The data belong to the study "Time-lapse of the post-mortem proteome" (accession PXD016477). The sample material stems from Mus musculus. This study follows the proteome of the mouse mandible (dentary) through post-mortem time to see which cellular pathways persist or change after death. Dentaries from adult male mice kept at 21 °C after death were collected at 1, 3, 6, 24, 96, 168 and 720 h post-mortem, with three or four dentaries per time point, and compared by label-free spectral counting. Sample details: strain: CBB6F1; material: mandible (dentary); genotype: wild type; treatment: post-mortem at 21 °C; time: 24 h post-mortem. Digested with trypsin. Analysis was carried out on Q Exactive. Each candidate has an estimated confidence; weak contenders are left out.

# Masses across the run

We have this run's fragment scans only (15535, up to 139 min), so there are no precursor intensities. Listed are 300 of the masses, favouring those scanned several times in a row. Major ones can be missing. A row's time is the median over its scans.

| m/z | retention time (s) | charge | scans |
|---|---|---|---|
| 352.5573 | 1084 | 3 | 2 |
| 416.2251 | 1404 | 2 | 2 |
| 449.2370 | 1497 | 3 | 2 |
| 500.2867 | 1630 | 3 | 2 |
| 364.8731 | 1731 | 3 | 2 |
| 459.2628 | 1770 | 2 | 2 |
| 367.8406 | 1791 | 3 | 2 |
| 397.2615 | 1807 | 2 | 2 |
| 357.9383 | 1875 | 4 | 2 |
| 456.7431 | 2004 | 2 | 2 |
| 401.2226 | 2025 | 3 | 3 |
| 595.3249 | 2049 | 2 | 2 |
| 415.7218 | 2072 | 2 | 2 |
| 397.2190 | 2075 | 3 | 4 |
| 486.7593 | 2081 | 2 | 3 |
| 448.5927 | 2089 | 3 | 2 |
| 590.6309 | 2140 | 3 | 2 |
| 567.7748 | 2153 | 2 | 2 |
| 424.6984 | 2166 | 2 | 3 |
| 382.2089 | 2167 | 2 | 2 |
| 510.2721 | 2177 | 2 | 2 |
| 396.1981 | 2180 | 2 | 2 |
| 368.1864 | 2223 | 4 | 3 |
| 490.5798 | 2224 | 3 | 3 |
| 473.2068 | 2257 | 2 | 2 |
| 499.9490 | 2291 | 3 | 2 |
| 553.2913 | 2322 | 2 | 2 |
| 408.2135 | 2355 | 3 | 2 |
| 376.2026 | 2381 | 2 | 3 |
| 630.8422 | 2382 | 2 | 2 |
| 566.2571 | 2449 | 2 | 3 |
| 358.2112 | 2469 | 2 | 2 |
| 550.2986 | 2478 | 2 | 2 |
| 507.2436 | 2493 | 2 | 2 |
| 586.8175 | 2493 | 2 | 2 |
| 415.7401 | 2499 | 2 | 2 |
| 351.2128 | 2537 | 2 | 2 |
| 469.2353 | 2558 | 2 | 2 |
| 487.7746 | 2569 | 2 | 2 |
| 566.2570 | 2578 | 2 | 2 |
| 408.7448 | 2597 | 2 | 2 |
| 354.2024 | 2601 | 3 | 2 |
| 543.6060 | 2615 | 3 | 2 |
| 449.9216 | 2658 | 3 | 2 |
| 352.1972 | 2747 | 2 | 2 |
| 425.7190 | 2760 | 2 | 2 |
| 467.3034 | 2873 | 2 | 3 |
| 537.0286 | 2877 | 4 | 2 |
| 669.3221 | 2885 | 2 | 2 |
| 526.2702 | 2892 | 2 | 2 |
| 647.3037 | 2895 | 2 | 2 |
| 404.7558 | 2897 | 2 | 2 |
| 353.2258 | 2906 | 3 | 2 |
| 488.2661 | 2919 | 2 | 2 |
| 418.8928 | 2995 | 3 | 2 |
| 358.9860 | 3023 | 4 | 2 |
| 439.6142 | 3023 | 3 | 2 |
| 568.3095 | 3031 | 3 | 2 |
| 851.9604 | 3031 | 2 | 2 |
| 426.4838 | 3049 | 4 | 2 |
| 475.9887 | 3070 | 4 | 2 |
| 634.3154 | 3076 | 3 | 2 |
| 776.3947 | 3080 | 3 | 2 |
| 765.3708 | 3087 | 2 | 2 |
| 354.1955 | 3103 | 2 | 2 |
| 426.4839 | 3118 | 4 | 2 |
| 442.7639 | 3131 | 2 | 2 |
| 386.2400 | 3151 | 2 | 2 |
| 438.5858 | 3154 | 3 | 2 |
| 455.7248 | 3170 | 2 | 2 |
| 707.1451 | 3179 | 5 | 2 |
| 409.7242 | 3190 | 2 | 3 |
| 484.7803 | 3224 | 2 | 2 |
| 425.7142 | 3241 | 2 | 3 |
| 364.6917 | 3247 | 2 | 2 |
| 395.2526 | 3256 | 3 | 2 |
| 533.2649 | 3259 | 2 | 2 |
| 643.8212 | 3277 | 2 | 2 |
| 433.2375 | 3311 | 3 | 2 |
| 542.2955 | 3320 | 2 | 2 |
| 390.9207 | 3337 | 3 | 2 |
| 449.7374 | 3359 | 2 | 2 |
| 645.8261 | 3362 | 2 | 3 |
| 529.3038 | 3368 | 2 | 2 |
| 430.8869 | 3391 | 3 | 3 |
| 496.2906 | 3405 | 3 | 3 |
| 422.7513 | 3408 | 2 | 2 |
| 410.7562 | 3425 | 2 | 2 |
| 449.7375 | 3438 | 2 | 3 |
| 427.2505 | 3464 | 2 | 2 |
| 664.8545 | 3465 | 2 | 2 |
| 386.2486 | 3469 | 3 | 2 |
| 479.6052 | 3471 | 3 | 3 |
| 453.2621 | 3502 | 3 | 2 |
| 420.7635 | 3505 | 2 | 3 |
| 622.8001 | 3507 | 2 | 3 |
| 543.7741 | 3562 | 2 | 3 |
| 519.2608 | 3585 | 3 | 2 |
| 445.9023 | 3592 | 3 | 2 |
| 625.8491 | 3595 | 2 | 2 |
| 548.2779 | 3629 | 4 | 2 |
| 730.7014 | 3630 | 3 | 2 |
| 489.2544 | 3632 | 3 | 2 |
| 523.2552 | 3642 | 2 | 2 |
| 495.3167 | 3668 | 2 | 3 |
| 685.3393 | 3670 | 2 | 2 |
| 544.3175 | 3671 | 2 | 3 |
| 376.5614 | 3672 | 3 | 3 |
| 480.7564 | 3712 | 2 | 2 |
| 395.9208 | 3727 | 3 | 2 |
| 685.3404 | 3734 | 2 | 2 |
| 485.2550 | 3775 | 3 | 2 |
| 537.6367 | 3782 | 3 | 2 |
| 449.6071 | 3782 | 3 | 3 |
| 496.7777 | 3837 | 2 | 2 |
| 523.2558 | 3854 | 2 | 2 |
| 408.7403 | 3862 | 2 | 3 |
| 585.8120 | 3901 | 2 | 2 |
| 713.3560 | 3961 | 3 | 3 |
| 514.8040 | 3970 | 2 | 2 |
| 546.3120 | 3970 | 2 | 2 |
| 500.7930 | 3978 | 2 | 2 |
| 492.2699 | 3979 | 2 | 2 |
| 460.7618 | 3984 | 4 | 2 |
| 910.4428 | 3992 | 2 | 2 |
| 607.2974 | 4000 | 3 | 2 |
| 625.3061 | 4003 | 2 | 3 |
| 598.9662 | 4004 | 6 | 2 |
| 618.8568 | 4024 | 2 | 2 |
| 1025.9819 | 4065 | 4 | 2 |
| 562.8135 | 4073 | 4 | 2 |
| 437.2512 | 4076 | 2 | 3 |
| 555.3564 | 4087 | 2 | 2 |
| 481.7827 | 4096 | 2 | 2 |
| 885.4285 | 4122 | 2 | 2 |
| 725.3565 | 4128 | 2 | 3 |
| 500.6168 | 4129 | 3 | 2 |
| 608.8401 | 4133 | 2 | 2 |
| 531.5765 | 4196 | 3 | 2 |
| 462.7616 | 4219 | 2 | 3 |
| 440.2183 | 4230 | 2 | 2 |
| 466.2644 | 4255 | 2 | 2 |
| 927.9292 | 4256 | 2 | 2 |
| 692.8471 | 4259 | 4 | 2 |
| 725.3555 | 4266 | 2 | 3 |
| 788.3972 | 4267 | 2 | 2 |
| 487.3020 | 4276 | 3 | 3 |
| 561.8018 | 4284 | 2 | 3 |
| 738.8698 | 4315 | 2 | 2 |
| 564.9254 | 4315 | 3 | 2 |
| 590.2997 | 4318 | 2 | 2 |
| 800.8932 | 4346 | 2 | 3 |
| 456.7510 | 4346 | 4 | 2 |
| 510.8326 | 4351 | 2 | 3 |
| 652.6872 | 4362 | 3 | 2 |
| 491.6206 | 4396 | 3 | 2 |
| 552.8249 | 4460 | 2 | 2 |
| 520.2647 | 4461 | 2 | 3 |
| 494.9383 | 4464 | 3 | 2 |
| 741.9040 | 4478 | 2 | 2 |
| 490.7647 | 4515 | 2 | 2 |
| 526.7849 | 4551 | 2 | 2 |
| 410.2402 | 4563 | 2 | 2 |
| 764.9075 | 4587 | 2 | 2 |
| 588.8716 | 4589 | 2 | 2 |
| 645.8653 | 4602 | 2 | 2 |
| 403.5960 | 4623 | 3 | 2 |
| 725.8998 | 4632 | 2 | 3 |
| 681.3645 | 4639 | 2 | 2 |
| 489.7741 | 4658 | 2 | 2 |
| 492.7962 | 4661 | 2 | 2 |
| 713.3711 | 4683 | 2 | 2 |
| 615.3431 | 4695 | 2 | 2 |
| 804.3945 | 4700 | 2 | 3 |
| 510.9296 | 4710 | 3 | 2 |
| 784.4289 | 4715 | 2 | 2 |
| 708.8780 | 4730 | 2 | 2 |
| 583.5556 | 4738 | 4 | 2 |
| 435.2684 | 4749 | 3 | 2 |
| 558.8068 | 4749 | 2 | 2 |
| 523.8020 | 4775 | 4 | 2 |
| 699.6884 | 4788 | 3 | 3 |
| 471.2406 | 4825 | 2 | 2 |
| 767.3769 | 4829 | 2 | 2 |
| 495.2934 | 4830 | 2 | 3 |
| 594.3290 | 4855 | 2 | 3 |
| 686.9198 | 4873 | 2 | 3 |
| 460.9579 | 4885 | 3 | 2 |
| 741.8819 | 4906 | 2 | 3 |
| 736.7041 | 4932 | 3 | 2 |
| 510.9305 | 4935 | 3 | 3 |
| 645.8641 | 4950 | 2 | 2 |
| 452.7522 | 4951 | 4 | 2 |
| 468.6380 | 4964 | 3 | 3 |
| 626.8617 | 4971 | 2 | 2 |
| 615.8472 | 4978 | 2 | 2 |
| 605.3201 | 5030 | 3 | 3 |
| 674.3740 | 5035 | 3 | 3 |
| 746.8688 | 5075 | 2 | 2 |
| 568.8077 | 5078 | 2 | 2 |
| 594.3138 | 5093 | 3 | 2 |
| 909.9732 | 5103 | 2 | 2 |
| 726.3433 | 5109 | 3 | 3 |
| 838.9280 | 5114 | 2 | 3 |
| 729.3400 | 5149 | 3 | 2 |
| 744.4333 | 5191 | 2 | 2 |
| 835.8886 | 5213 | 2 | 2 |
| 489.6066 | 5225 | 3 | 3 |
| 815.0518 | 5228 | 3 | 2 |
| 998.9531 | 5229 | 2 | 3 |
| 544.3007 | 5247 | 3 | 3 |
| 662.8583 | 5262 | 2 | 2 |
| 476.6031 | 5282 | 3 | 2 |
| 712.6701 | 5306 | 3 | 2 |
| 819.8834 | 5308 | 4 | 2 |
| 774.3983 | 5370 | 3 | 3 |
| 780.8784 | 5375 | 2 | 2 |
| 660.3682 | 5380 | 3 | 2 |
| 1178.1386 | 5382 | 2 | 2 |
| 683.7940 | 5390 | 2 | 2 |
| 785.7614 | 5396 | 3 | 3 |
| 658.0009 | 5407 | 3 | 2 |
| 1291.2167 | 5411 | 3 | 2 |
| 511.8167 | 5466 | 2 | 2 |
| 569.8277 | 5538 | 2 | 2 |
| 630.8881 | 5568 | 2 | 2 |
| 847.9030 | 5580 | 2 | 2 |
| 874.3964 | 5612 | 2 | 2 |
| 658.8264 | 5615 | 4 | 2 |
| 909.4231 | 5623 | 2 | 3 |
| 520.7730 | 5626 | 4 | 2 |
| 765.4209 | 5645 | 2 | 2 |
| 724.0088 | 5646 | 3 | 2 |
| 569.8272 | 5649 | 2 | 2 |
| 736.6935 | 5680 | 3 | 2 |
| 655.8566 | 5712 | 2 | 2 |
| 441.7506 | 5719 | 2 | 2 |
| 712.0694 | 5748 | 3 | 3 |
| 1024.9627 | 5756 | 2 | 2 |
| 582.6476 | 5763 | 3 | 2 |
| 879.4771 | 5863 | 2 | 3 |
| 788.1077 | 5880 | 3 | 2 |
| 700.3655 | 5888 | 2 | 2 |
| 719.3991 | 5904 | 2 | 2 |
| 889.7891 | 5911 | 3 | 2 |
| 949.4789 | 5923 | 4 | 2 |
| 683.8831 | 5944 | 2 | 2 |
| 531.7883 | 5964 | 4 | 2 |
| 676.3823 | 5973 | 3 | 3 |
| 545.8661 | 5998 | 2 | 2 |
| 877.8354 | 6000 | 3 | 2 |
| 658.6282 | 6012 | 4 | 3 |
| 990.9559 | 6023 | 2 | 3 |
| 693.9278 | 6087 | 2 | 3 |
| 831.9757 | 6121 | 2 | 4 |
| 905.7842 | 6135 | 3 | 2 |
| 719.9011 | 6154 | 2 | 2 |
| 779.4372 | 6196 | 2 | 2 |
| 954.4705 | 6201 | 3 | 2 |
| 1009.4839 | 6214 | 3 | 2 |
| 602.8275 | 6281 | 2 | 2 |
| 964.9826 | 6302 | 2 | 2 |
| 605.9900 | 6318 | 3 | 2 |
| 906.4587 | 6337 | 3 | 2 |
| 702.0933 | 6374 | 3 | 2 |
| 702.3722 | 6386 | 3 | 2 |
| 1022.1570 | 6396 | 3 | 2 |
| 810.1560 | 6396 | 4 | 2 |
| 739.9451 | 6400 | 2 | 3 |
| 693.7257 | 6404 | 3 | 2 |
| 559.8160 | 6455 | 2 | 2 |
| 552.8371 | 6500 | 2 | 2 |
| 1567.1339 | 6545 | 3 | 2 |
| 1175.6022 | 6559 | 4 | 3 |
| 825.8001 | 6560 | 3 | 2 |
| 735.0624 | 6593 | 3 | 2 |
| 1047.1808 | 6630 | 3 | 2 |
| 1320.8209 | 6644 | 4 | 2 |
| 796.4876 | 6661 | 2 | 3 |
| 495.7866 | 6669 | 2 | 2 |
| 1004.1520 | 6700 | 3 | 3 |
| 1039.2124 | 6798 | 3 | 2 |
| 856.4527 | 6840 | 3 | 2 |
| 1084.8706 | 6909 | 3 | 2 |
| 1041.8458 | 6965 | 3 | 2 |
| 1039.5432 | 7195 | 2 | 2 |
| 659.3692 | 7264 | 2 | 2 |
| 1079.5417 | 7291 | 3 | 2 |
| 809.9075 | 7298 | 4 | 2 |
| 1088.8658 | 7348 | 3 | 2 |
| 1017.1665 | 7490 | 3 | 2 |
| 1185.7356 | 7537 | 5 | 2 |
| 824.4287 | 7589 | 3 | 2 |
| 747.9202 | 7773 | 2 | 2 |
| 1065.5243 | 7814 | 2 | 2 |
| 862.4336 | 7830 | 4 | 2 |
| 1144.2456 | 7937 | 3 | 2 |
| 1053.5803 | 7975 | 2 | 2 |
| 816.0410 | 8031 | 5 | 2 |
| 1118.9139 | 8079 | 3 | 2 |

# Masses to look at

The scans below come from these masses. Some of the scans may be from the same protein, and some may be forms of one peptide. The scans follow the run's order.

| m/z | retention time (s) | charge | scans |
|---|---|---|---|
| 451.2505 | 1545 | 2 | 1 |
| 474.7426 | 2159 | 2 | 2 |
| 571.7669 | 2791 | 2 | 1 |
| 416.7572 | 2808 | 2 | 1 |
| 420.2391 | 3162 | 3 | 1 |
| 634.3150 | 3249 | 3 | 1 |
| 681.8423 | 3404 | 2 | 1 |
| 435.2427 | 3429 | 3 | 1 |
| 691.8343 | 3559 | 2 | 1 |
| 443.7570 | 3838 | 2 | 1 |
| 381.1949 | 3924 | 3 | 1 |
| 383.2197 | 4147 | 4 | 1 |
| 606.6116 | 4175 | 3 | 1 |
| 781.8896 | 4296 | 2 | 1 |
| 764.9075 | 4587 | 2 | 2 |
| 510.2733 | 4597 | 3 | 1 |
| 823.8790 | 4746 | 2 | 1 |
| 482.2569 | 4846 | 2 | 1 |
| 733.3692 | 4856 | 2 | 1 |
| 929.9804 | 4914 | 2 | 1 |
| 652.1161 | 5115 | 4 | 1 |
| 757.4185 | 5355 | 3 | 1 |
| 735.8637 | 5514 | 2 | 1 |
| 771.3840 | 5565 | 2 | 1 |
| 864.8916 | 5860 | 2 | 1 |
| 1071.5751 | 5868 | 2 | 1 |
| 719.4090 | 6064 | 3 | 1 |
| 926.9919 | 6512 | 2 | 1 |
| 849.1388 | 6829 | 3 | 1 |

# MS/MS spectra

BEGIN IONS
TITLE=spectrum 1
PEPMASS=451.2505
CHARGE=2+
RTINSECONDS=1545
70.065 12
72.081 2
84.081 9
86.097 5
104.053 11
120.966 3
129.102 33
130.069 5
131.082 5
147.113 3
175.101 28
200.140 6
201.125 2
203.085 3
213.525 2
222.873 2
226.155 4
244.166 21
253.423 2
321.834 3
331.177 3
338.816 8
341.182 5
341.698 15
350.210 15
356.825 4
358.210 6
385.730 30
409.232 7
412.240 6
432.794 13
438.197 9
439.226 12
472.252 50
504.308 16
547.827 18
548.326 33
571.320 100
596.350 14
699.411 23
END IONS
Proposed sequence: MAKVNNPK
Confidence: 99%
Alternative assignments: none in contention
Protein: Serine protease inhibitor A3K (Serpina3k, P07759)
Fragment annotation: 571.320 = y5 | 472.252 = y4 | 129.102 = y1-18 | 385.730 = y7^2 | 699.411 = y6 | 244.166 = y2 | 350.210 = y6^2 | 341.698 = y6-17^2 | 70.065 = immonium P | 104.053 = immonium M | 84.081 = immonium K-17 | 412.240 = b4-18 | 358.210 = y3 | 200.140 = int AK | 341.182 = y3-17 | 226.155 = y2-18 | 147.113 = y1 | 331.177 = b3 | 203.085 = b2 | 72.081 = immonium V

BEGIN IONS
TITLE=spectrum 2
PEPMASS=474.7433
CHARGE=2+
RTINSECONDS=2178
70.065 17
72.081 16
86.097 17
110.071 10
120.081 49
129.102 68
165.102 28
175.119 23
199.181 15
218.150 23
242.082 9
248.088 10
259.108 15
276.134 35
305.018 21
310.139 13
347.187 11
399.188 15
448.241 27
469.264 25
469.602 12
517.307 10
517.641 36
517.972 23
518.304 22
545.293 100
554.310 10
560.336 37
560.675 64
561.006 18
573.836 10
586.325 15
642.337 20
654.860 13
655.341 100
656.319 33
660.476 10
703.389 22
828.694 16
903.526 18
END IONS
Proposed sequence: FQQPTEAK
Confidence: 99%
Alternative assignments: none in contention
Protein: Serine protease inhibitor A3K (Serpina3k, P07759)
Fragment annotation: 655.341 = y6-18 | 545.293 = y5 | 129.102 = y1-18 | 120.081 = immonium F | 276.134 = b2 | 656.319 = y6-17 | 448.241 = y4 | 218.150 = y2 | 70.065 = immonium P | 259.108 = b2-17 | 399.188 = int PTEA

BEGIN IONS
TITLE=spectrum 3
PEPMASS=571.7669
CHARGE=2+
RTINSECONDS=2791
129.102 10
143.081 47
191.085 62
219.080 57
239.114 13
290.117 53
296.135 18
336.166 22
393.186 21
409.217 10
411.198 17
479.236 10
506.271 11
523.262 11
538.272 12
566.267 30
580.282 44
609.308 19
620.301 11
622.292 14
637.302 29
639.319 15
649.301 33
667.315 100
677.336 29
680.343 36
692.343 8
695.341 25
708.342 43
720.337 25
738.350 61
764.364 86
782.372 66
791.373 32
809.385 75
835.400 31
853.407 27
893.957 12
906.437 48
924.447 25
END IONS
Proposed sequence: SMAASGNLGHTP
Confidence: 90%
Alternative assignments: none in contention
Protein: Cytochrome b-c1 complex subunit 2, mitochondrial (Uqcrc2, Q9DB77)
Fragment annotation: 764.364 = y8-18 | 782.372 = y8 | 191.085 = a2 | 219.080 = b2 | 290.117 = b3 | 906.437 = y10-18 | 143.081 = int AA | 835.400 = y9-18 | 677.336 = y7-18 | 853.407 = y9 | 695.341 = y7 | 924.447 = y10 | 336.166 = y3-18 | 393.186 = y4-18 | 296.135 = int GHT | 411.198 = y4 | 239.114 = int HT | 506.271 = y5-18 | 620.301 = y6-18 | 409.217 = int LGHT

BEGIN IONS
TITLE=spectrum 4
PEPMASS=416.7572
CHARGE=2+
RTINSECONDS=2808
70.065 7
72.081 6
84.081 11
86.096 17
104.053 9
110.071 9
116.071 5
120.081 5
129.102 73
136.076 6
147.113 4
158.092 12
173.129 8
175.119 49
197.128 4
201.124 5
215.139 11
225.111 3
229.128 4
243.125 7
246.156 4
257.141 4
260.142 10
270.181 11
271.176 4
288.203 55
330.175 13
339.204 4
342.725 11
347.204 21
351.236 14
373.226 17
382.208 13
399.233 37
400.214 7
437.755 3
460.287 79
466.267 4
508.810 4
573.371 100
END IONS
Proposed sequence: MKLLTAR
Confidence: 99%
Alternative assignments: none in contention
Protein: a variant or close relative of Serine protease inhibitor A3K (Serpina3k, P07759)
Fragment annotation: 573.371 = y5 | 460.287 = y4 | 175.119 = y1 | 347.204 = y3 | 86.096 = immonium L/I | 373.226 = b3 | 351.236 = y6^2 | 330.175 = y3-17 | 158.092 = y1-17 | 342.725 = y6-17^2 | 215.139 = int LT | 84.081 = immonium K-17 | 260.142 = b2 | 104.053 = immonium M | 197.128 = int LT-18 | 229.128 = y2-17 | 246.156 = y2

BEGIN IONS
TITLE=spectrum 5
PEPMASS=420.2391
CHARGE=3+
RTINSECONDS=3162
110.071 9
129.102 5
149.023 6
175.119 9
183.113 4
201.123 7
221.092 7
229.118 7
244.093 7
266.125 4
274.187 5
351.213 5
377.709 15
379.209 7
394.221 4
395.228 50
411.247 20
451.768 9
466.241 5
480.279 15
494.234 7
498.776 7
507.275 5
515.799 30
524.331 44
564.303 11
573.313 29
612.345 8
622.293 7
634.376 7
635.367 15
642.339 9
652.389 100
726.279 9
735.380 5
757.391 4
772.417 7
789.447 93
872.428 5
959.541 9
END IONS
Proposed sequence: LDAGLHQLHVR
Confidence: 99%
Alternative assignments: none in contention
Protein: C-type lectin domain family 11 member A (Clec11a, O88200)
Fragment annotation: 652.389 = y5 | 789.447 = y6 | 395.228 = y6^2 | 524.331 = y4 | 515.799 = y9^2 | 573.313 = y10^2 | 411.247 = y3 | 480.279 = y8^2 | 635.367 = y5-17 | 564.303 = y10-18^2 | 110.071 = immonium H | 175.119 = y1 | 451.768 = y7^2 | 201.123 = a2 | 379.209 = int LHQ | 772.417 = y6-17 | 244.093 = int DAG | 229.118 = b2 | 274.187 = y2 | 735.380 = b7 | 394.221 = y3-17 | 266.125 = int HQ

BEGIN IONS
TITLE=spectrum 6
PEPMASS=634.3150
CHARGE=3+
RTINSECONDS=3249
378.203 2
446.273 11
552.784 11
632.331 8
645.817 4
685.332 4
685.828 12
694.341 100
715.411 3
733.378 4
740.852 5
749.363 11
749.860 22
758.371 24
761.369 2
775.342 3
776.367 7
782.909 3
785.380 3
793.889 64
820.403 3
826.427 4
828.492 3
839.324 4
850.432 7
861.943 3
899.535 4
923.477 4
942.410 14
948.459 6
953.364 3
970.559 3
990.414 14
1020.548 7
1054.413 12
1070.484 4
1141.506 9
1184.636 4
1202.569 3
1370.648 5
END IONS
Proposed sequence: GGSLAQPADRQQMDALSR
Confidence: 99%
Alternative assignments: none in contention
Protein: C-type lectin domain family 11 member A (Clec11a, O88200)
Fragment annotation: 694.341 = y12^2 | 793.889 = y14^2 | 758.371 = y13^2 | 749.860 = y13-17^2 | 685.828 = y12-17^2 | 552.784 = y9^2 | 446.273 = y4 | 749.363 = y13-18^2 | 850.432 = y15^2 | 948.459 = y8 | 1370.648 = y12-17 | 685.332 = y12-18^2 | 645.817 = y11^2 | 785.380 = y14-17^2 | 1202.569 = y10-17 | 820.403 = y7

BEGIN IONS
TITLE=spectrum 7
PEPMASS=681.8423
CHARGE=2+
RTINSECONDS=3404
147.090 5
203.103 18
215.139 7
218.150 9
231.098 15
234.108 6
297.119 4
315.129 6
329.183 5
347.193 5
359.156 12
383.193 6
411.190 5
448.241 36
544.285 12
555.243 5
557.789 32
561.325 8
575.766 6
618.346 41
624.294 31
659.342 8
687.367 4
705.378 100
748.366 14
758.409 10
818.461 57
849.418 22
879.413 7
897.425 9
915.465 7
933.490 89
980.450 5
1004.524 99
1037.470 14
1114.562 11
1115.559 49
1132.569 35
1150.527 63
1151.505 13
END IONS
Proposed sequence: TEQADLSGITEAK
Confidence: 99%
Alternative assignments: none in contention
Protein: a variant or close relative of Serine protease inhibitor A3K (Serpina3k, P07759)
Fragment annotation: 705.378 = y7 | 1004.524 = y10 | 933.490 = y9 | 818.461 = y8 | 1115.559 = y11-17 | 618.346 = y6 | 448.241 = y4 | 557.789 = y11-18^2 | 203.103 = a2 | 231.098 = b2 | 359.156 = b3 | 897.425 = b9-18 | 218.150 = y2 | 561.325 = y5 | 215.139 = int IT | 315.129 = int QAD | 329.183 = y3-18 | 347.193 = y3 | 687.367 = y7-18

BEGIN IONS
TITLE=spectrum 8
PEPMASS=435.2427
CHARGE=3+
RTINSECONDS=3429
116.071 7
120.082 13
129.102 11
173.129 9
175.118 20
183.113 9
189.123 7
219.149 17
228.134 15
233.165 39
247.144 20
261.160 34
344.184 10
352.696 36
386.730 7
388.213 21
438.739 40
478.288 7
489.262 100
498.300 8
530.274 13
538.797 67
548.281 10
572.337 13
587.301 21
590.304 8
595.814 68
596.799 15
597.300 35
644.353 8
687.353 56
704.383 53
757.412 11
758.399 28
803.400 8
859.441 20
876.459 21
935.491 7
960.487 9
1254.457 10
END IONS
Proposed sequence: LNVTTAPEFRR
Confidence: 99%
Alternative assignments: none in contention
Protein: Cytochrome b-c1 complex subunit 2, mitochondrial (Uqcrc2, Q9DB77)
Fragment annotation: 489.262 = y8^2 | 595.814 = y10^2 | 538.797 = y9^2 | 687.353 = y5-17 | 704.383 = y5 | 438.739 = y7^2 | 352.696 = y5^2 | 758.399 = y6-17 | 388.213 = y6^2 | 876.459 = y7 | 587.301 = y10-17^2 | 859.441 = y7-17 | 175.118 = y1 | 228.134 = b2 | 120.082 = immonium F | 530.274 = int PEFR | 757.412 = y6-18 | 344.184 = y5-17^2 | 960.487 = y8-17 | 590.304 = y4-17 | 478.288 = y3

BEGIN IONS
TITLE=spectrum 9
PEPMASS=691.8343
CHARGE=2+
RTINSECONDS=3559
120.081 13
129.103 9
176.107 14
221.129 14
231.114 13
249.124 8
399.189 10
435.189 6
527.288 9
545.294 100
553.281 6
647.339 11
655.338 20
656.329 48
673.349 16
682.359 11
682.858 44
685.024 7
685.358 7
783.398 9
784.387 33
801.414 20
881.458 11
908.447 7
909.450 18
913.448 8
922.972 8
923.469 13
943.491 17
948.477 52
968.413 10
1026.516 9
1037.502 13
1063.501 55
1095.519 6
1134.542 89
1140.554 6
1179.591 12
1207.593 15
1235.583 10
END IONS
Proposed sequence: FTADFQQPTEAK
Confidence: 99%
Alternative assignments: none in contention
Protein: Serine protease inhibitor A3K (Serpina3k, P07759)
Fragment annotation: 545.294 = y5 | 1134.542 = y10 | 1063.501 = y9 | 948.477 = y8 | 656.329 = y6-17 | 784.387 = y7-17 | 801.414 = y7 | 655.338 = y6-18 | 673.349 = y6 | 221.129 = a2 | 120.081 = immonium F | 231.114 = b2-18 | 1235.583 = y11 | 399.189 = int PTEA | 783.398 = y7-18 | 527.288 = y5-18 | 129.103 = y1-18 | 249.124 = b2 | 435.189 = b4

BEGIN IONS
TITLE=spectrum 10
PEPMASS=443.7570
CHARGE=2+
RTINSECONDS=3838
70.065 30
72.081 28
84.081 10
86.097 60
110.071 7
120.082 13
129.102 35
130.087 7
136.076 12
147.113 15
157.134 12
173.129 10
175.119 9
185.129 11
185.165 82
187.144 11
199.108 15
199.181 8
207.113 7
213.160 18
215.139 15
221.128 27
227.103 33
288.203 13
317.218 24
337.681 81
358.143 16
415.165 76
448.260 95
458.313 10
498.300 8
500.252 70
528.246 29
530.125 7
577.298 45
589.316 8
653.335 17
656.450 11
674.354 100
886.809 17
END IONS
Proposed sequence: VLPEMGIK
Confidence: 99%
Alternative assignments: none in contention
Protein: Serine protease inhibitor A3K (Serpina3k, P07759)
Fragment annotation: 674.354 = y6 | 448.260 = y4 | 185.165 = a2 | 337.681 = y6^2 | 415.165 = int PEMG | 86.097 = immonium L/I | 577.298 = y5 | 129.102 = y1-18 | 227.103 = int PE | 70.065 = immonium P | 528.246 = int PEMGI | 72.081 = immonium V | 317.218 = y3 | 213.160 = b2 | 358.143 = int PEM | 147.113 = y1 | 199.108 = int PE-28 | 84.081 = immonium K-17 | 130.087 = y1-17

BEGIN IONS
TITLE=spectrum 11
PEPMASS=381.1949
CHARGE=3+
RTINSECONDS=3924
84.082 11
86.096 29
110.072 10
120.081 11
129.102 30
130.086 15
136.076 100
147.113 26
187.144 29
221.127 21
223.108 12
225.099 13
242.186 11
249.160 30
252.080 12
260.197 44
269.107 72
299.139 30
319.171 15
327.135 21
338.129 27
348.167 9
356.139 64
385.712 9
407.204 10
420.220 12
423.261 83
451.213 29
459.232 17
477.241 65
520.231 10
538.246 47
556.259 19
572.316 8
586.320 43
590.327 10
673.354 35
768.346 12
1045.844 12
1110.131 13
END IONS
Proposed sequence: MHSLSYYLK
Confidence: 99%
Alternative assignments: none in contention
Protein: SPARC-like protein 1 (Sparcl1, P70663)
Fragment annotation: 136.076 = immonium Y | 423.261 = y3 | 269.107 = b2 | 356.139 = b3 | 538.246 = b5-18 | 260.197 = y2 | 586.320 = y4 | 673.354 = y5 | 129.102 = y1-18 | 299.139 = int YY-28 | 451.213 = b4-18 | 86.096 = immonium L/I | 338.129 = b3-18 | 147.113 = y1 | 327.135 = int YY | 556.259 = b5 | 130.086 = y1-17 | 225.099 = int HS | 242.186 = y2-18 | 84.082 = immonium K-17 | 110.072 = immonium H

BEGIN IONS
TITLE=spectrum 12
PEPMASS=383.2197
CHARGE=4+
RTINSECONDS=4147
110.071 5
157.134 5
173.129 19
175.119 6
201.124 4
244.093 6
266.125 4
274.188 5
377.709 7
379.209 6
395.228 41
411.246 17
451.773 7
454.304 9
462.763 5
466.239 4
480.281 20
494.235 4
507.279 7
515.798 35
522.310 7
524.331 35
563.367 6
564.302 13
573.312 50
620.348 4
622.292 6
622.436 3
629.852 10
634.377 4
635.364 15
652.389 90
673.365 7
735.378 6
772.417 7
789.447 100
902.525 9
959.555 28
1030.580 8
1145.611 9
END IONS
Relative to scan 5, this peptide measures about 271.15 Da heavier. Shared peaks include scan 5's y4, y5, y6, y6^2, y7^2, y8^2, y9^2 and y10^2.
Proposed sequence: LASLDAGLHQLHVR
Confidence: 99%
Alternative assignments: none in contention
Protein: C-type lectin domain family 11 member A (Clec11a, O88200)
Fragment annotation: 789.447 = y6 | 652.389 = y5 | 573.312 = y10^2 | 395.228 = y6^2 | 524.331 = y4 | 515.798 = y9^2 | 959.555 = y8 | 480.281 = y8^2 | 173.129 = int SL-28 | 411.246 = y3 | 635.364 = y5-17 | 564.302 = y10-18^2 | 629.852 = y11^2 | 1145.611 = y10 | 902.525 = y7 | 1030.580 = y9 | 507.279 = y9-17^2 | 772.417 = y6-17 | 451.773 = y7^2 | 673.365 = y12^2 | 379.209 = int LHQ | 244.093 = int DAG | 175.119 = y1 | 157.134 = a2 | 274.188 = y2 | 110.071 = immonium H | 201.124 = int SL | 266.125 = int HQ

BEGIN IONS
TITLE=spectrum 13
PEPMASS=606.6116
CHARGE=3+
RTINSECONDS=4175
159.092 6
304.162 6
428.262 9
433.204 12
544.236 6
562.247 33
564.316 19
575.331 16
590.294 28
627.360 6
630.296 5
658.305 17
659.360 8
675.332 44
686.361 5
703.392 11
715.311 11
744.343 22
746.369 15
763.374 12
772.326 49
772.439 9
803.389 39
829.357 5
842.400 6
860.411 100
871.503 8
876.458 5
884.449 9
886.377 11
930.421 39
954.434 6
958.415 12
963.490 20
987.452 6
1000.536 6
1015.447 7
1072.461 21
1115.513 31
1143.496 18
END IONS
Proposed sequence: GREWEGGWGGALEEER
Confidence: 99%
Alternative assignments: none in contention
Protein: C-type lectin domain family 11 member A (Clec11a, O88200)
Fragment annotation: 860.411 = y8 | 675.332 = y5 | 803.389 = y7 | 930.421 = a8 | 562.247 = y4 | 1072.461 = b10 | 1143.496 = b11 | 746.369 = y6 | 958.415 = b8 | 433.204 = y3 | 715.311 = b6 | 1015.447 = b9 | 159.092 = immonium W | 304.162 = y2 | 544.236 = y4-18 | 842.400 = y8-18

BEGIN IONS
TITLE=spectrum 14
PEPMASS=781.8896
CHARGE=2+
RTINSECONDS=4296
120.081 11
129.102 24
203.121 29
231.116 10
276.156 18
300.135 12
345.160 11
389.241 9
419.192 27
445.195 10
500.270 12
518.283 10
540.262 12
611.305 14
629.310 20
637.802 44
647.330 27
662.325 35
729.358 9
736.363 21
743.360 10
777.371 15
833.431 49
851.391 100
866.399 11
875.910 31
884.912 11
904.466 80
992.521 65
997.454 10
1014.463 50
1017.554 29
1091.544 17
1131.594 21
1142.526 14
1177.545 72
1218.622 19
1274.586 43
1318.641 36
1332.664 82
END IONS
Proposed sequence: MVNSNLASVEELKE
Confidence: 99%
Alternative assignments: none in contention
Protein: Pyruvate dehydrogenase E1 component subunit alpha, somatic form, mitochondrial (Pdha1, P35486)
Fragment annotation: 1332.664 = y12 | 904.466 = y8 | 833.431 = y7 | 1017.554 = y9 | 203.121 = a2 | 647.330 = y5 | 1131.594 = y10 | 629.310 = y5-18 | 1218.622 = y11 | 276.156 = y2 | 500.270 = y4-18 | 345.160 = b3 | 518.283 = y4 | 445.195 = int SVEE | 231.116 = b2 | 389.241 = y3

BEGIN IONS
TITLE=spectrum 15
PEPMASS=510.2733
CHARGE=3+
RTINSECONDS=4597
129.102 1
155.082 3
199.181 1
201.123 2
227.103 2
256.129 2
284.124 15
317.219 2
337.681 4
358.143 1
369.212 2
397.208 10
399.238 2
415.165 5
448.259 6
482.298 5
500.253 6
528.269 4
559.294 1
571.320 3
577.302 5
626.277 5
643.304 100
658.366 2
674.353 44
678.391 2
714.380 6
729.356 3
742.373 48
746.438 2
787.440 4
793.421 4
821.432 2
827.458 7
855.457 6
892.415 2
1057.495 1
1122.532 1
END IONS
Against scan 10, this peptide measures about 642.30 Da heavier. Recurring here: that scan's y3, y4, y5, y6 and y6^2. Shifted by that mass: that scan's b2 to 855.457 (b7 here).
Proposed sequence: RLEEDVLPEMGIK
Confidence: 99%
Alternative assignments: none in contention
Protein: Serine protease inhibitor A3K (Serpina3k, P07759)
Fragment annotation: 643.304 = b5 | 742.373 = b6 | 674.353 = y6 | 827.458 = a7 | 448.259 = y4 | 714.380 = a6 | 855.457 = b7 | 577.302 = y5 | 626.277 = b5-17 | 415.165 = int PEMG | 337.681 = y6^2 | 787.440 = y7 | 227.103 = int PE | 256.129 = b4-17^2 | 317.219 = y3 | 399.238 = b3 | 129.102 = y1-18 | 559.294 = y5-18 | 358.143 = int PEM

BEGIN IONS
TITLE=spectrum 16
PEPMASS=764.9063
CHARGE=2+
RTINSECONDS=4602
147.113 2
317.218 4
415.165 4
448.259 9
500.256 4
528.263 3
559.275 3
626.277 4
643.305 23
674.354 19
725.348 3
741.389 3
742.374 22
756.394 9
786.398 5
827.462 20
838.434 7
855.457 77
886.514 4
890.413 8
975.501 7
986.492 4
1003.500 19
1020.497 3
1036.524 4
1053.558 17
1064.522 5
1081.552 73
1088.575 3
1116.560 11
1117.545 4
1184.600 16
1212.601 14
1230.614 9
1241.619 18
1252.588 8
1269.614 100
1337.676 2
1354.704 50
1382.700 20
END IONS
The same neutral mass as scan 15, at another charge and at about the same time. Recurring here: that scan's b5, b6, b7, y3, y4 and y6.
Proposed sequence: RLEEDVLPEMGIK
Confidence: 99%
Alternative assignments: none in contention
Protein: Serine protease inhibitor A3K (Serpina3k, P07759)
Fragment annotation: 1269.614 = b11 | 855.457 = b7 | 1081.552 = b9 | 1354.704 = y12-18 | 643.305 = b5 | 742.374 = b6 | 1382.700 = b12 | 827.462 = a7 | 674.354 = y6 | 1241.619 = y11-18 | 1053.558 = a9 | 1184.600 = a10 | 1212.601 = b10 | 756.394 = prec-17^2 | 448.259 = y4 | 1252.588 = b11-17 | 838.434 = b7-17 | 1064.522 = b9-17 | 626.277 = b5-17 | 415.165 = int PEMG | 886.514 = y8 | 317.218 = y3 | 725.348 = b6-17 | 147.113 = y1

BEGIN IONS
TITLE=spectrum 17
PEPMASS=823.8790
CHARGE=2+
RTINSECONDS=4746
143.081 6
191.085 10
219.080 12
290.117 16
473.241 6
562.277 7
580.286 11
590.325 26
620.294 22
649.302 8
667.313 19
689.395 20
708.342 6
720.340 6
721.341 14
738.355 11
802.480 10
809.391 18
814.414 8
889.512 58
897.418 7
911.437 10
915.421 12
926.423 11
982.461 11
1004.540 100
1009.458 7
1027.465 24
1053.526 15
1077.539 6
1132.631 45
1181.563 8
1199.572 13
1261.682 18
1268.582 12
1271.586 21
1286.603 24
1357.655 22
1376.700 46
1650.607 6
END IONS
Against scan 3, this peptide measures about 504.22 Da heavier. The peaks in common include scan 3's b2 and b3. Shifted by that mass: scan 3's y4 to 915.421 (y8 here), y7 to 1199.572 (y11 here), y8 to 1286.603 (y12 here).
Proposed sequence: SMAASGNLGHTPFLDE
Confidence: 99%
Alternative assignments: none in contention
Protein: Cytochrome b-c1 complex subunit 2, mitochondrial (Uqcrc2, Q9DB77)
Fragment annotation: 1286.603 = y12 | 1027.465 = b11 | 620.294 = y5 | 1271.586 = b13 | 290.117 = b3 | 721.341 = y6 | 1199.572 = y11 | 219.080 = b2 | 915.421 = y8 | 1268.582 = y12-18 | 926.423 = b10 | 191.085 = a2 | 1181.563 = y11-18 | 897.418 = y8-18 | 1009.458 = b11-18 | 473.241 = int PFLD

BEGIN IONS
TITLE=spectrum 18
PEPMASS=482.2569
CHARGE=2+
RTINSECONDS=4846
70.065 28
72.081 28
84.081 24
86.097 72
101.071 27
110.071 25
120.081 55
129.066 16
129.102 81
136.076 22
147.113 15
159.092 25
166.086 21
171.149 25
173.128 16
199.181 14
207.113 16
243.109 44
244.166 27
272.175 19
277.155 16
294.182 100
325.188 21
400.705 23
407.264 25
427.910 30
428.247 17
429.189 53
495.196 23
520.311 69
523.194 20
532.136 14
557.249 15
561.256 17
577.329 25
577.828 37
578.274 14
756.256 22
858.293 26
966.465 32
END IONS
Proposed sequence: GANQWIKF
Confidence: 98%
Alternative assignments: none in contention
Protein: Pyruvate dehydrogenase E1 component subunit alpha, somatic form, mitochondrial (Pdha1, P35486)
Fragment annotation: 294.182 = y2 | 86.097 = immonium L/I | 120.081 = immonium F | 429.189 = int NQW | 243.109 = b3 | 101.071 = a2 | 159.092 = immonium W | 407.264 = y3 | 84.081 = immonium K-17 | 166.086 = y1 | 277.155 = y2-17 | 129.066 = b2 | 557.249 = b5

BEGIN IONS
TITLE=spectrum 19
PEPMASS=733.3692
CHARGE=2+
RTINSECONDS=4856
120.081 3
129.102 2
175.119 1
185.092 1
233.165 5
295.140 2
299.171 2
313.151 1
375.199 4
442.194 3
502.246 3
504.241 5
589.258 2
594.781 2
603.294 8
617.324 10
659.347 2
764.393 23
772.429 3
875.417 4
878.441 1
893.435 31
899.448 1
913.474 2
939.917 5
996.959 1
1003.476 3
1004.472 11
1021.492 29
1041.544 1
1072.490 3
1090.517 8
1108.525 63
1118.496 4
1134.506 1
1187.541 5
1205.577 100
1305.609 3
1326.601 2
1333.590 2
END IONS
Proposed sequence: FIPSQEFLEAER
Confidence: 99%
Alternative assignments: none in contention
Protein: SPARC-like protein 1 (Sparcl1, P70663)
Fragment annotation: 1205.577 = y10 | 1108.525 = y9 | 893.435 = y7 | 1021.492 = y8 | 764.393 = y6 | 1004.472 = y8-17 | 617.324 = y5 | 603.294 = y10^2 | 1090.517 = y9-18 | 504.241 = y4 | 233.165 = a2 | 875.417 = y7-18 | 375.199 = y3 | 1003.476 = y8-18 | 502.246 = y8-18^2 | 120.081 = immonium F | 442.194 = int PSQE | 589.258 = int PSQEF | 594.781 = y10-17^2 | 295.140 = int PSQ-18 | 175.119 = y1 | 313.151 = int PSQ | 185.092 = int PS

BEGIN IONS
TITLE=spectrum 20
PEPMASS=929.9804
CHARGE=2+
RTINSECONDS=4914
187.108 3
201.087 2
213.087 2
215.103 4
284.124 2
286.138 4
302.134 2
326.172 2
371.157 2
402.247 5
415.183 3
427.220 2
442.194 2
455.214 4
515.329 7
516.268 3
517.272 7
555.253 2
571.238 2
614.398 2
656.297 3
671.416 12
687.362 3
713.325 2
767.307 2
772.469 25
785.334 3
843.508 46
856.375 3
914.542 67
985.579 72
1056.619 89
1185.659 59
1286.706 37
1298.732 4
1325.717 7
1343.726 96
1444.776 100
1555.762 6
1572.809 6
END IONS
Proposed sequence: DVAETGTEAAAATGVIGGIR
Confidence: 99%
Alternative assignments: none in contention
Protein: Serine protease inhibitor A3K (Serpina3k, P07759)
Fragment annotation: 1444.776 = y16 | 1343.726 = y15 | 1056.619 = y12 | 985.579 = y11 | 914.542 = y10 | 1185.659 = y13 | 843.508 = y9 | 1286.706 = y14 | 772.469 = y8 | 671.416 = y7 | 1325.717 = y15-18 | 515.329 = y5 | 402.247 = y4 | 286.138 = b3 | 215.103 = b2 | 856.375 = b9-18 | 415.183 = b4 | 785.334 = b8-18 | 187.108 = a2 | 614.398 = y6 | 284.124 = int AET-18 | 201.087 = int AE | 302.134 = int AET

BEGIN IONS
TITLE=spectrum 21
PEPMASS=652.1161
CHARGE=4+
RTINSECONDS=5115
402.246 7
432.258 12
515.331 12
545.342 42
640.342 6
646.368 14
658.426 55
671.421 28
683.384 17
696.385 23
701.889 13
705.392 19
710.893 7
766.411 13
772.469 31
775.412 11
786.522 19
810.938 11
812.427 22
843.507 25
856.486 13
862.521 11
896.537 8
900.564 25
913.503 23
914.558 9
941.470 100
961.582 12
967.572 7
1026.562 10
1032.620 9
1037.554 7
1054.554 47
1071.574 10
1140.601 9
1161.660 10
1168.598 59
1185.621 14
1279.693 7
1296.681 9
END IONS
Against scan 20, the neutral mass is about 746.49 Da heavier. Shared peaks include scan 20's y4, y5, y7, y8 and y9. Moved by the same mass: that scan's b2 to 961.582 (b9 here), b3 to 1032.620 (b10 here), b4 to 1161.660 (b11 here).
Proposed sequence: VVHKAVLDVAETGTEAAAATGVIGGIR
Confidence: 99%
Alternative assignments: none in contention
Protein: Serine protease inhibitor A3K (Serpina3k, P07759)
Fragment annotation: 772.469 = y8 | 671.421 = y7 | 843.507 = y9 | 701.889 = b14-18^2 | 766.411 = b15-18^2 | 515.331 = y5 | 961.582 = b9 | 810.938 = b16^2 | 862.521 = b8 | 775.412 = b15^2 | 1071.574 = y23^2 | 1161.660 = b11 | 1032.620 = b10 | 896.537 = y10-18 | 710.893 = b14^2 | 1037.554 = b22-17^2 | 402.246 = y4 | 967.572 = y11-18

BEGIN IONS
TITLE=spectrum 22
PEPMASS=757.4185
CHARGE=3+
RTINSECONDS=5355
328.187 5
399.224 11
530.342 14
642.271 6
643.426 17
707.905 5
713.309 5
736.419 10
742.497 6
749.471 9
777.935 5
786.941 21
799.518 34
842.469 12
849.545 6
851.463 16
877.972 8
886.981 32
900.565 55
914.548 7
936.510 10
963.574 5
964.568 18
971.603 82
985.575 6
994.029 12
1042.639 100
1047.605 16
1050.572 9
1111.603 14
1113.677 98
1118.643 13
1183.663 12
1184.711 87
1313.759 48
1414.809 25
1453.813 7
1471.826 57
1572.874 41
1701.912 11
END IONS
Proposed sequence: AVLDVAETGTEAAAATGVIGGIRK
Confidence: 99%
Alternative assignments: none in contention
Protein: Serine protease inhibitor A3K (Serpina3k, P07759)
Fragment annotation: 1042.639 = y11 | 1113.677 = y12 | 1184.711 = y13 | 971.603 = y10 | 1471.826 = y16 | 900.565 = y9 | 1313.759 = y14 | 1572.874 = y17 | 799.518 = y8 | 886.981 = y19^2 | 1414.809 = y15 | 786.941 = y17^2 | 643.426 = y6 | 851.463 = y18^2 | 530.342 = y5 | 994.029 = y21^2 | 1701.912 = y18 | 399.224 = b4 | 736.419 = y16^2 | 936.510 = y20^2 | 1050.572 = y22^2 | 877.972 = y19-18^2 | 1453.813 = y16-18 | 742.497 = y7 | 328.187 = int VLD | 707.905 = y15^2 | 777.935 = y17-18^2

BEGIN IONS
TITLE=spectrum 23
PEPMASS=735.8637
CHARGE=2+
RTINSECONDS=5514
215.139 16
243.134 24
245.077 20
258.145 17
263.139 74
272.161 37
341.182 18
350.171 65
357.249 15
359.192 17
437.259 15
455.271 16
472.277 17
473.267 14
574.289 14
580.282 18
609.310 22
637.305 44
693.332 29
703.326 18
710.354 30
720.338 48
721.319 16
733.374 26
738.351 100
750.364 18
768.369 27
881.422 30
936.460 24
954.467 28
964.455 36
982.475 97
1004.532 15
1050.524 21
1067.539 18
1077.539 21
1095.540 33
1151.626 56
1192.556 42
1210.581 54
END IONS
Proposed sequence: ASGNLGHTPFLDEL
Confidence: 85%
Alternative assignments: none in contention
Protein: Cytochrome b-c1 complex subunit 2, mitochondrial (Uqcrc2, Q9DB77)
Fragment annotation: 738.351 = b8 | 982.475 = b10 | 1210.581 = b12 | 720.338 = b8-18 | 637.305 = b7 | 964.455 = b10-18 | 710.354 = a8 | 733.374 = y6 | 243.134 = y2-18 | 609.310 = a7 | 1077.539 = b11-18 | 245.077 = int DE | 721.319 = b8-17

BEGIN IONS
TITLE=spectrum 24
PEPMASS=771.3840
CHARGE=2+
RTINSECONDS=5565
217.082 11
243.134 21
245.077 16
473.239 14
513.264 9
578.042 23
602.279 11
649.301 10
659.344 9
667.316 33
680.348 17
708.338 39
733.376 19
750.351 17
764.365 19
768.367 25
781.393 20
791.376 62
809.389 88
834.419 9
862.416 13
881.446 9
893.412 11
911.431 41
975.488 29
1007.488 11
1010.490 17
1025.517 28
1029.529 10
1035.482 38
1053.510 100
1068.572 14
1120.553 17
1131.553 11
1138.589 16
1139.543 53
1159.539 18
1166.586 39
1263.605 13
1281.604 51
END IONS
Compared with scan 23, the neutral mass is about 71.04 Da heavier. Shared peaks include that scan's y6. Moved by the same mass: that scan's b7 to 708.338 (b8 here), b8 to 809.389 (b9 here), b10 to 1053.510 (b11 here), b12 to 1281.604 (b13 here).
Proposed sequence: AASGNLGHTPFLDEL
Confidence: 90%
Alternative assignments: none in contention
Protein: Cytochrome b-c1 complex subunit 2, mitochondrial (Uqcrc2, Q9DB77)
Fragment annotation: 1053.510 = b11 | 809.389 = b9 | 791.376 = b9-18 | 1281.604 = b13 | 708.338 = b8 | 1166.586 = b12 | 1035.482 = b11-18 | 1025.517 = a11 | 243.134 = y2-18 | 781.393 = a9 | 733.376 = y6 | 1010.490 = y9-18 | 245.077 = int DE | 1138.589 = a12 | 473.239 = int PFLD | 1263.605 = b13-18 | 602.279 = int PFLDE | 217.082 = int DE-28 | 834.419 = y7

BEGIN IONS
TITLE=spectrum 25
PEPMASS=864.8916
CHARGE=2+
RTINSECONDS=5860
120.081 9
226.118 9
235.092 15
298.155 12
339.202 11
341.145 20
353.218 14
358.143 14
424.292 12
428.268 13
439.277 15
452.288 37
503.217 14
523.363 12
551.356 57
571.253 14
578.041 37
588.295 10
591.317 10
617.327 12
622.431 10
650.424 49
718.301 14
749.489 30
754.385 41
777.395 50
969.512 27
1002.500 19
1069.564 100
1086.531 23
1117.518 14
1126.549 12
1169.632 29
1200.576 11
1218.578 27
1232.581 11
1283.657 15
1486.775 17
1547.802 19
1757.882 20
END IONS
Proposed sequence: WKISFDPQDTFESE
Confidence: 90%
Alternative assignments: none in contention
Protein: Serine protease inhibitor A3K (Serpina3k, P07759) (or a close relative)
Fragment annotation: 777.395 = b6 | 1218.578 = b10 | 1002.500 = b8 | 235.092 = y2 | 1117.518 = b9 | 428.268 = b3 | 298.155 = b2-17 | 1200.576 = b10-18 | 120.081 = immonium F

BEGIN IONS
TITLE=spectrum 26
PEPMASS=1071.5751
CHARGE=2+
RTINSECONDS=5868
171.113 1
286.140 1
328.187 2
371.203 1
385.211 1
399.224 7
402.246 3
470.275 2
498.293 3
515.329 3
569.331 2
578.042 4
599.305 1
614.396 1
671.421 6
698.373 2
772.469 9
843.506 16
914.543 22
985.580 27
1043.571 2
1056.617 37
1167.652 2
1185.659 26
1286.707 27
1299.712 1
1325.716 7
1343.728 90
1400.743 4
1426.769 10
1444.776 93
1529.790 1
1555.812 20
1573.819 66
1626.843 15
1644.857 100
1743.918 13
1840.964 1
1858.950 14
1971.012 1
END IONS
Compared with scan 22, this peptide measures about 128.10 Da lighter. Recurring here: scan 22's b4. Moved by the same mass: scan 22's y5 to 402.246 (y4 here), y6 to 515.329 (y5 here), y7 to 614.396 (y6 here), y8 to 671.421 (y7 here), y9 to 772.469 (y8 here).
Proposed sequence: AVLDVAETGTEAAAATGVIGGIR
Confidence: 99%
Alternative assignments: none in contention
Protein: Serine protease inhibitor A3K (Serpina3k, P07759)
Fragment annotation: 1644.857 = y18 | 1444.776 = y16 | 1343.728 = y15 | 1573.819 = y17 | 1056.617 = y12 | 1286.707 = y14 | 985.580 = y11 | 1185.659 = y13 | 914.543 = y10 | 1555.812 = y17-18 | 843.506 = y9 | 1626.843 = y18-18 | 1858.950 = y20 | 1743.918 = y19 | 1426.769 = y16-18 | 772.469 = y8 | 1325.716 = y15-18 | 399.224 = b4 | 671.421 = y7 | 515.329 = y5 | 402.246 = y4 | 498.293 = b5 | 1167.652 = y13-18 | 569.331 = b6 | 328.187 = int VLD | 698.373 = b7 | 286.140 = int DVA | 614.396 = y6 | 171.113 = b2

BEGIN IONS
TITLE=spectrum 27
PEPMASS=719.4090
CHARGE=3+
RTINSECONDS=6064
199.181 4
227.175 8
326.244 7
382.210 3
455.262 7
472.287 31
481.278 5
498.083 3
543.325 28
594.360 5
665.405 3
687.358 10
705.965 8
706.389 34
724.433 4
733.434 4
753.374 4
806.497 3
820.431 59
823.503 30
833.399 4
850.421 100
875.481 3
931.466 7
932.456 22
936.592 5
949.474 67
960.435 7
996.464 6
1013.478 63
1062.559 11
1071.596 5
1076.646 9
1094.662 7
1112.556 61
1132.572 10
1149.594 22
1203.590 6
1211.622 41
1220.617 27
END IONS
Proposed sequence: TKLPNGLVIASLENYAPLSR
Confidence: 99%
Alternative assignments: none in contention
Protein: Cytochrome b-c1 complex subunit 2, mitochondrial (Uqcrc2, Q9DB77)
Fragment annotation: 949.474 = y8 | 820.431 = y7 | 706.389 = y6 | 472.287 = y4 | 823.503 = b8 | 543.325 = y5 | 1220.617 = y11 | 1149.594 = y10 | 1062.559 = y9 | 1132.572 = y10-17 | 1076.646 = b11-18 | 326.244 = int LVI | 1094.662 = b11 | 931.466 = y8-18 | 455.262 = y4-17 | 1203.590 = y11-17 | 594.360 = int PNGLVI | 481.278 = int PNGLV | 936.592 = b9 | 724.433 = b7 | 382.210 = int LPNG

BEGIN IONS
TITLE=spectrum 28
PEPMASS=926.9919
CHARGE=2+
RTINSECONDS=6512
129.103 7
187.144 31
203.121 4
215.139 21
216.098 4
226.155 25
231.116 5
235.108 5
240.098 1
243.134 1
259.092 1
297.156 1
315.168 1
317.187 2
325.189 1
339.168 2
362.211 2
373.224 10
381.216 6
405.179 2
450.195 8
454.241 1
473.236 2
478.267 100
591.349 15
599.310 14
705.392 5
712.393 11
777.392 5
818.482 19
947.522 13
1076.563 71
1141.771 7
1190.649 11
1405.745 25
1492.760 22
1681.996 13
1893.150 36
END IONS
Proposed sequence: TLFSSQIEELNLPKFS
Confidence: 99%
Alternative assignments: none in contention
Protein: a variant or close relative of Serine protease inhibitor A3K (Serpina3k, P07759)
Fragment annotation: 478.267 = y4 | 1076.563 = y9 | 187.144 = a2 | 226.155 = int PK | 215.139 = b2 | 818.482 = y7 | 591.349 = y5 | 947.522 = y8 | 373.224 = int PKF | 381.216 = y3 | 235.108 = y2-18 | 705.392 = y6 | 216.098 = int SQ | 362.211 = b3 | 243.134 = int IE | 325.189 = int NLP | 259.092 = int EE

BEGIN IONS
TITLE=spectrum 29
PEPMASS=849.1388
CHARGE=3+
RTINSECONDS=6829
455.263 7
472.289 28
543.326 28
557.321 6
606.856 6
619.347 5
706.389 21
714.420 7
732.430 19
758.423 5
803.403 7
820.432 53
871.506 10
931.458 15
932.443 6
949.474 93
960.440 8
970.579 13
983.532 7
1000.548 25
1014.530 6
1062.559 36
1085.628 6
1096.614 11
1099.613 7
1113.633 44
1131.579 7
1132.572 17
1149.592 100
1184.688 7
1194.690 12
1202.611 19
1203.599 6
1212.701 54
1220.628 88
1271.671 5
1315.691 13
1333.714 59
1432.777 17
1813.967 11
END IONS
Compared with scan 27, the neutral mass is about 389.19 Da heavier. Shared peaks include that scan's y4, y5, y6, y7, y8, y9, y10 and y11. Moved by the same mass: that scan's b7 to 1113.633 (b10 here), b8 to 1212.701 (b11 here).
Proposed sequence: LEFTKLPNGLVIASLENYAPLSR
Confidence: 99%
Alternative assignments: none in contention
Protein: Cytochrome b-c1 complex subunit 2, mitochondrial (Uqcrc2, Q9DB77)
Fragment annotation: 1149.592 = y10 | 949.474 = y8 | 1220.628 = y11 | 1333.714 = y12 | 1212.701 = b11 | 820.432 = y7 | 1113.633 = b10 | 1062.559 = y9 | 543.326 = y5 | 472.289 = y4 | 1000.548 = b9 | 706.389 = y6 | 732.430 = b6 | 1202.611 = y11-18 | 1432.777 = y13 | 1132.572 = y10-17 | 931.458 = y8-18 | 1315.691 = y12-18 | 1194.690 = b11-18 | 1096.614 = b10-17 | 714.420 = b6-18 | 803.403 = y7-17 | 1131.579 = y10-18 | 455.263 = y4-17 | 1203.599 = y11-17 | 557.321 = b10^2 | 932.443 = y8-17 | 606.856 = b11^2 | 619.347 = b5

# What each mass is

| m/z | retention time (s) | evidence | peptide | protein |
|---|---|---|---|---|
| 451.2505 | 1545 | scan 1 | MAKVNNPK | Serpina3k |
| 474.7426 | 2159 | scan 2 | FQQPTEAK | Serpina3k |
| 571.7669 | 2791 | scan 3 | SMAASGNLGHTP | Uqcrc2 |
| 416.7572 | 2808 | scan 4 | MKLLTAR | a variant or close relative of Serpina3k |
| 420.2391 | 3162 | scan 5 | LDAGLHQLHVR | Clec11a |
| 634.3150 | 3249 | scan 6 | GGSLAQPADRQQMDALSR | Clec11a |
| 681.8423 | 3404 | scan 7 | TEQADLSGITEAK | a variant or close relative of Serpina3k |
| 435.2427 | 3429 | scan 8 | LNVTTAPEFRR | Uqcrc2 |
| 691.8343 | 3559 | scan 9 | FTADFQQPTEAK | Serpina3k |
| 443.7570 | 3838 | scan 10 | VLPEMGIK | Serpina3k |
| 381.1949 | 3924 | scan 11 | MHSLSYYLK | Sparcl1 |
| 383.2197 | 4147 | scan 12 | LASLDAGLHQLHVR | Clec11a |
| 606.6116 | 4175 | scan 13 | GREWEGGWGGALEEER | Clec11a |
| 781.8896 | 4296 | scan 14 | MVNSNLASVEELKE | Pdha1 |
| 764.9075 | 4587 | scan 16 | RLEEDVLPEMGIK | Serpina3k |
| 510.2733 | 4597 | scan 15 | RLEEDVLPEMGIK | Serpina3k |
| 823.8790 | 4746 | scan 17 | SMAASGNLGHTPFLDE | Uqcrc2 |
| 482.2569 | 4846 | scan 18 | GANQWIKF | Pdha1 |
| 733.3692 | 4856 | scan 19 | FIPSQEFLEAER | Sparcl1 |
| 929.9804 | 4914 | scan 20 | DVAETGTEAAAATGVIGGIR | Serpina3k |
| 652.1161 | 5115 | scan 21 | VVHKAVLDVAETGTEAAAATGVIGGIR | Serpina3k |
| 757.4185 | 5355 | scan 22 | AVLDVAETGTEAAAATGVIGGIRK | Serpina3k |
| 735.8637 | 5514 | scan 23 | ASGNLGHTPFLDEL | Uqcrc2 |
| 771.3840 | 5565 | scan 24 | AASGNLGHTPFLDEL | Uqcrc2 |
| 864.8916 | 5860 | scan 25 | WKISFDPQDTFESE | Serpina3k (or a close relative) |
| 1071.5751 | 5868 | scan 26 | AVLDVAETGTEAAAATGVIGGIR | Serpina3k |
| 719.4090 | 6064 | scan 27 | TKLPNGLVIASLENYAPLSR | Uqcrc2 |
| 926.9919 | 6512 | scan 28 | TLFSSQIEELNLPKFS | a variant or close relative of Serpina3k |
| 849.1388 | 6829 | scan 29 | LEFTKLPNGLVIASLENYAPLSR | Uqcrc2 |

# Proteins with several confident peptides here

- Scans 1, 2, 4, 7, 9, 10, 15, 16, 20, 21, 22, 25, 26 and 28: 13 peptides of Serine protease inhibitor A3K (Serpina3k, P07759) or of its close relatives.
- Scans 3, 8, 17, 23, 24, 27 and 29: 7 peptides of Cytochrome b-c1 complex subunit 2, mitochondrial (Uqcrc2, Q9DB77). These scans cover residues 38-60, 138-148 and 437-453 of its 453 residues.
- Scans 5, 6, 12 and 13: 4 peptides of C-type lectin domain family 11 member A (Clec11a, O88200). These scans cover residues 26-41, 120-133 and 213-230 of its 328 residues.
- Scans 11 and 19: 2 peptides of SPARC-like protein 1 (Sparcl1, P70663). These scans cover residues 350-370 of its 650 residues.
- Scans 14 and 18: 2 peptides of Pyruvate dehydrogenase E1 component subunit alpha, somatic form, mitochondrial (Pdha1, P35486). These scans cover residues 324-337 and 379-386 of its 390 residues.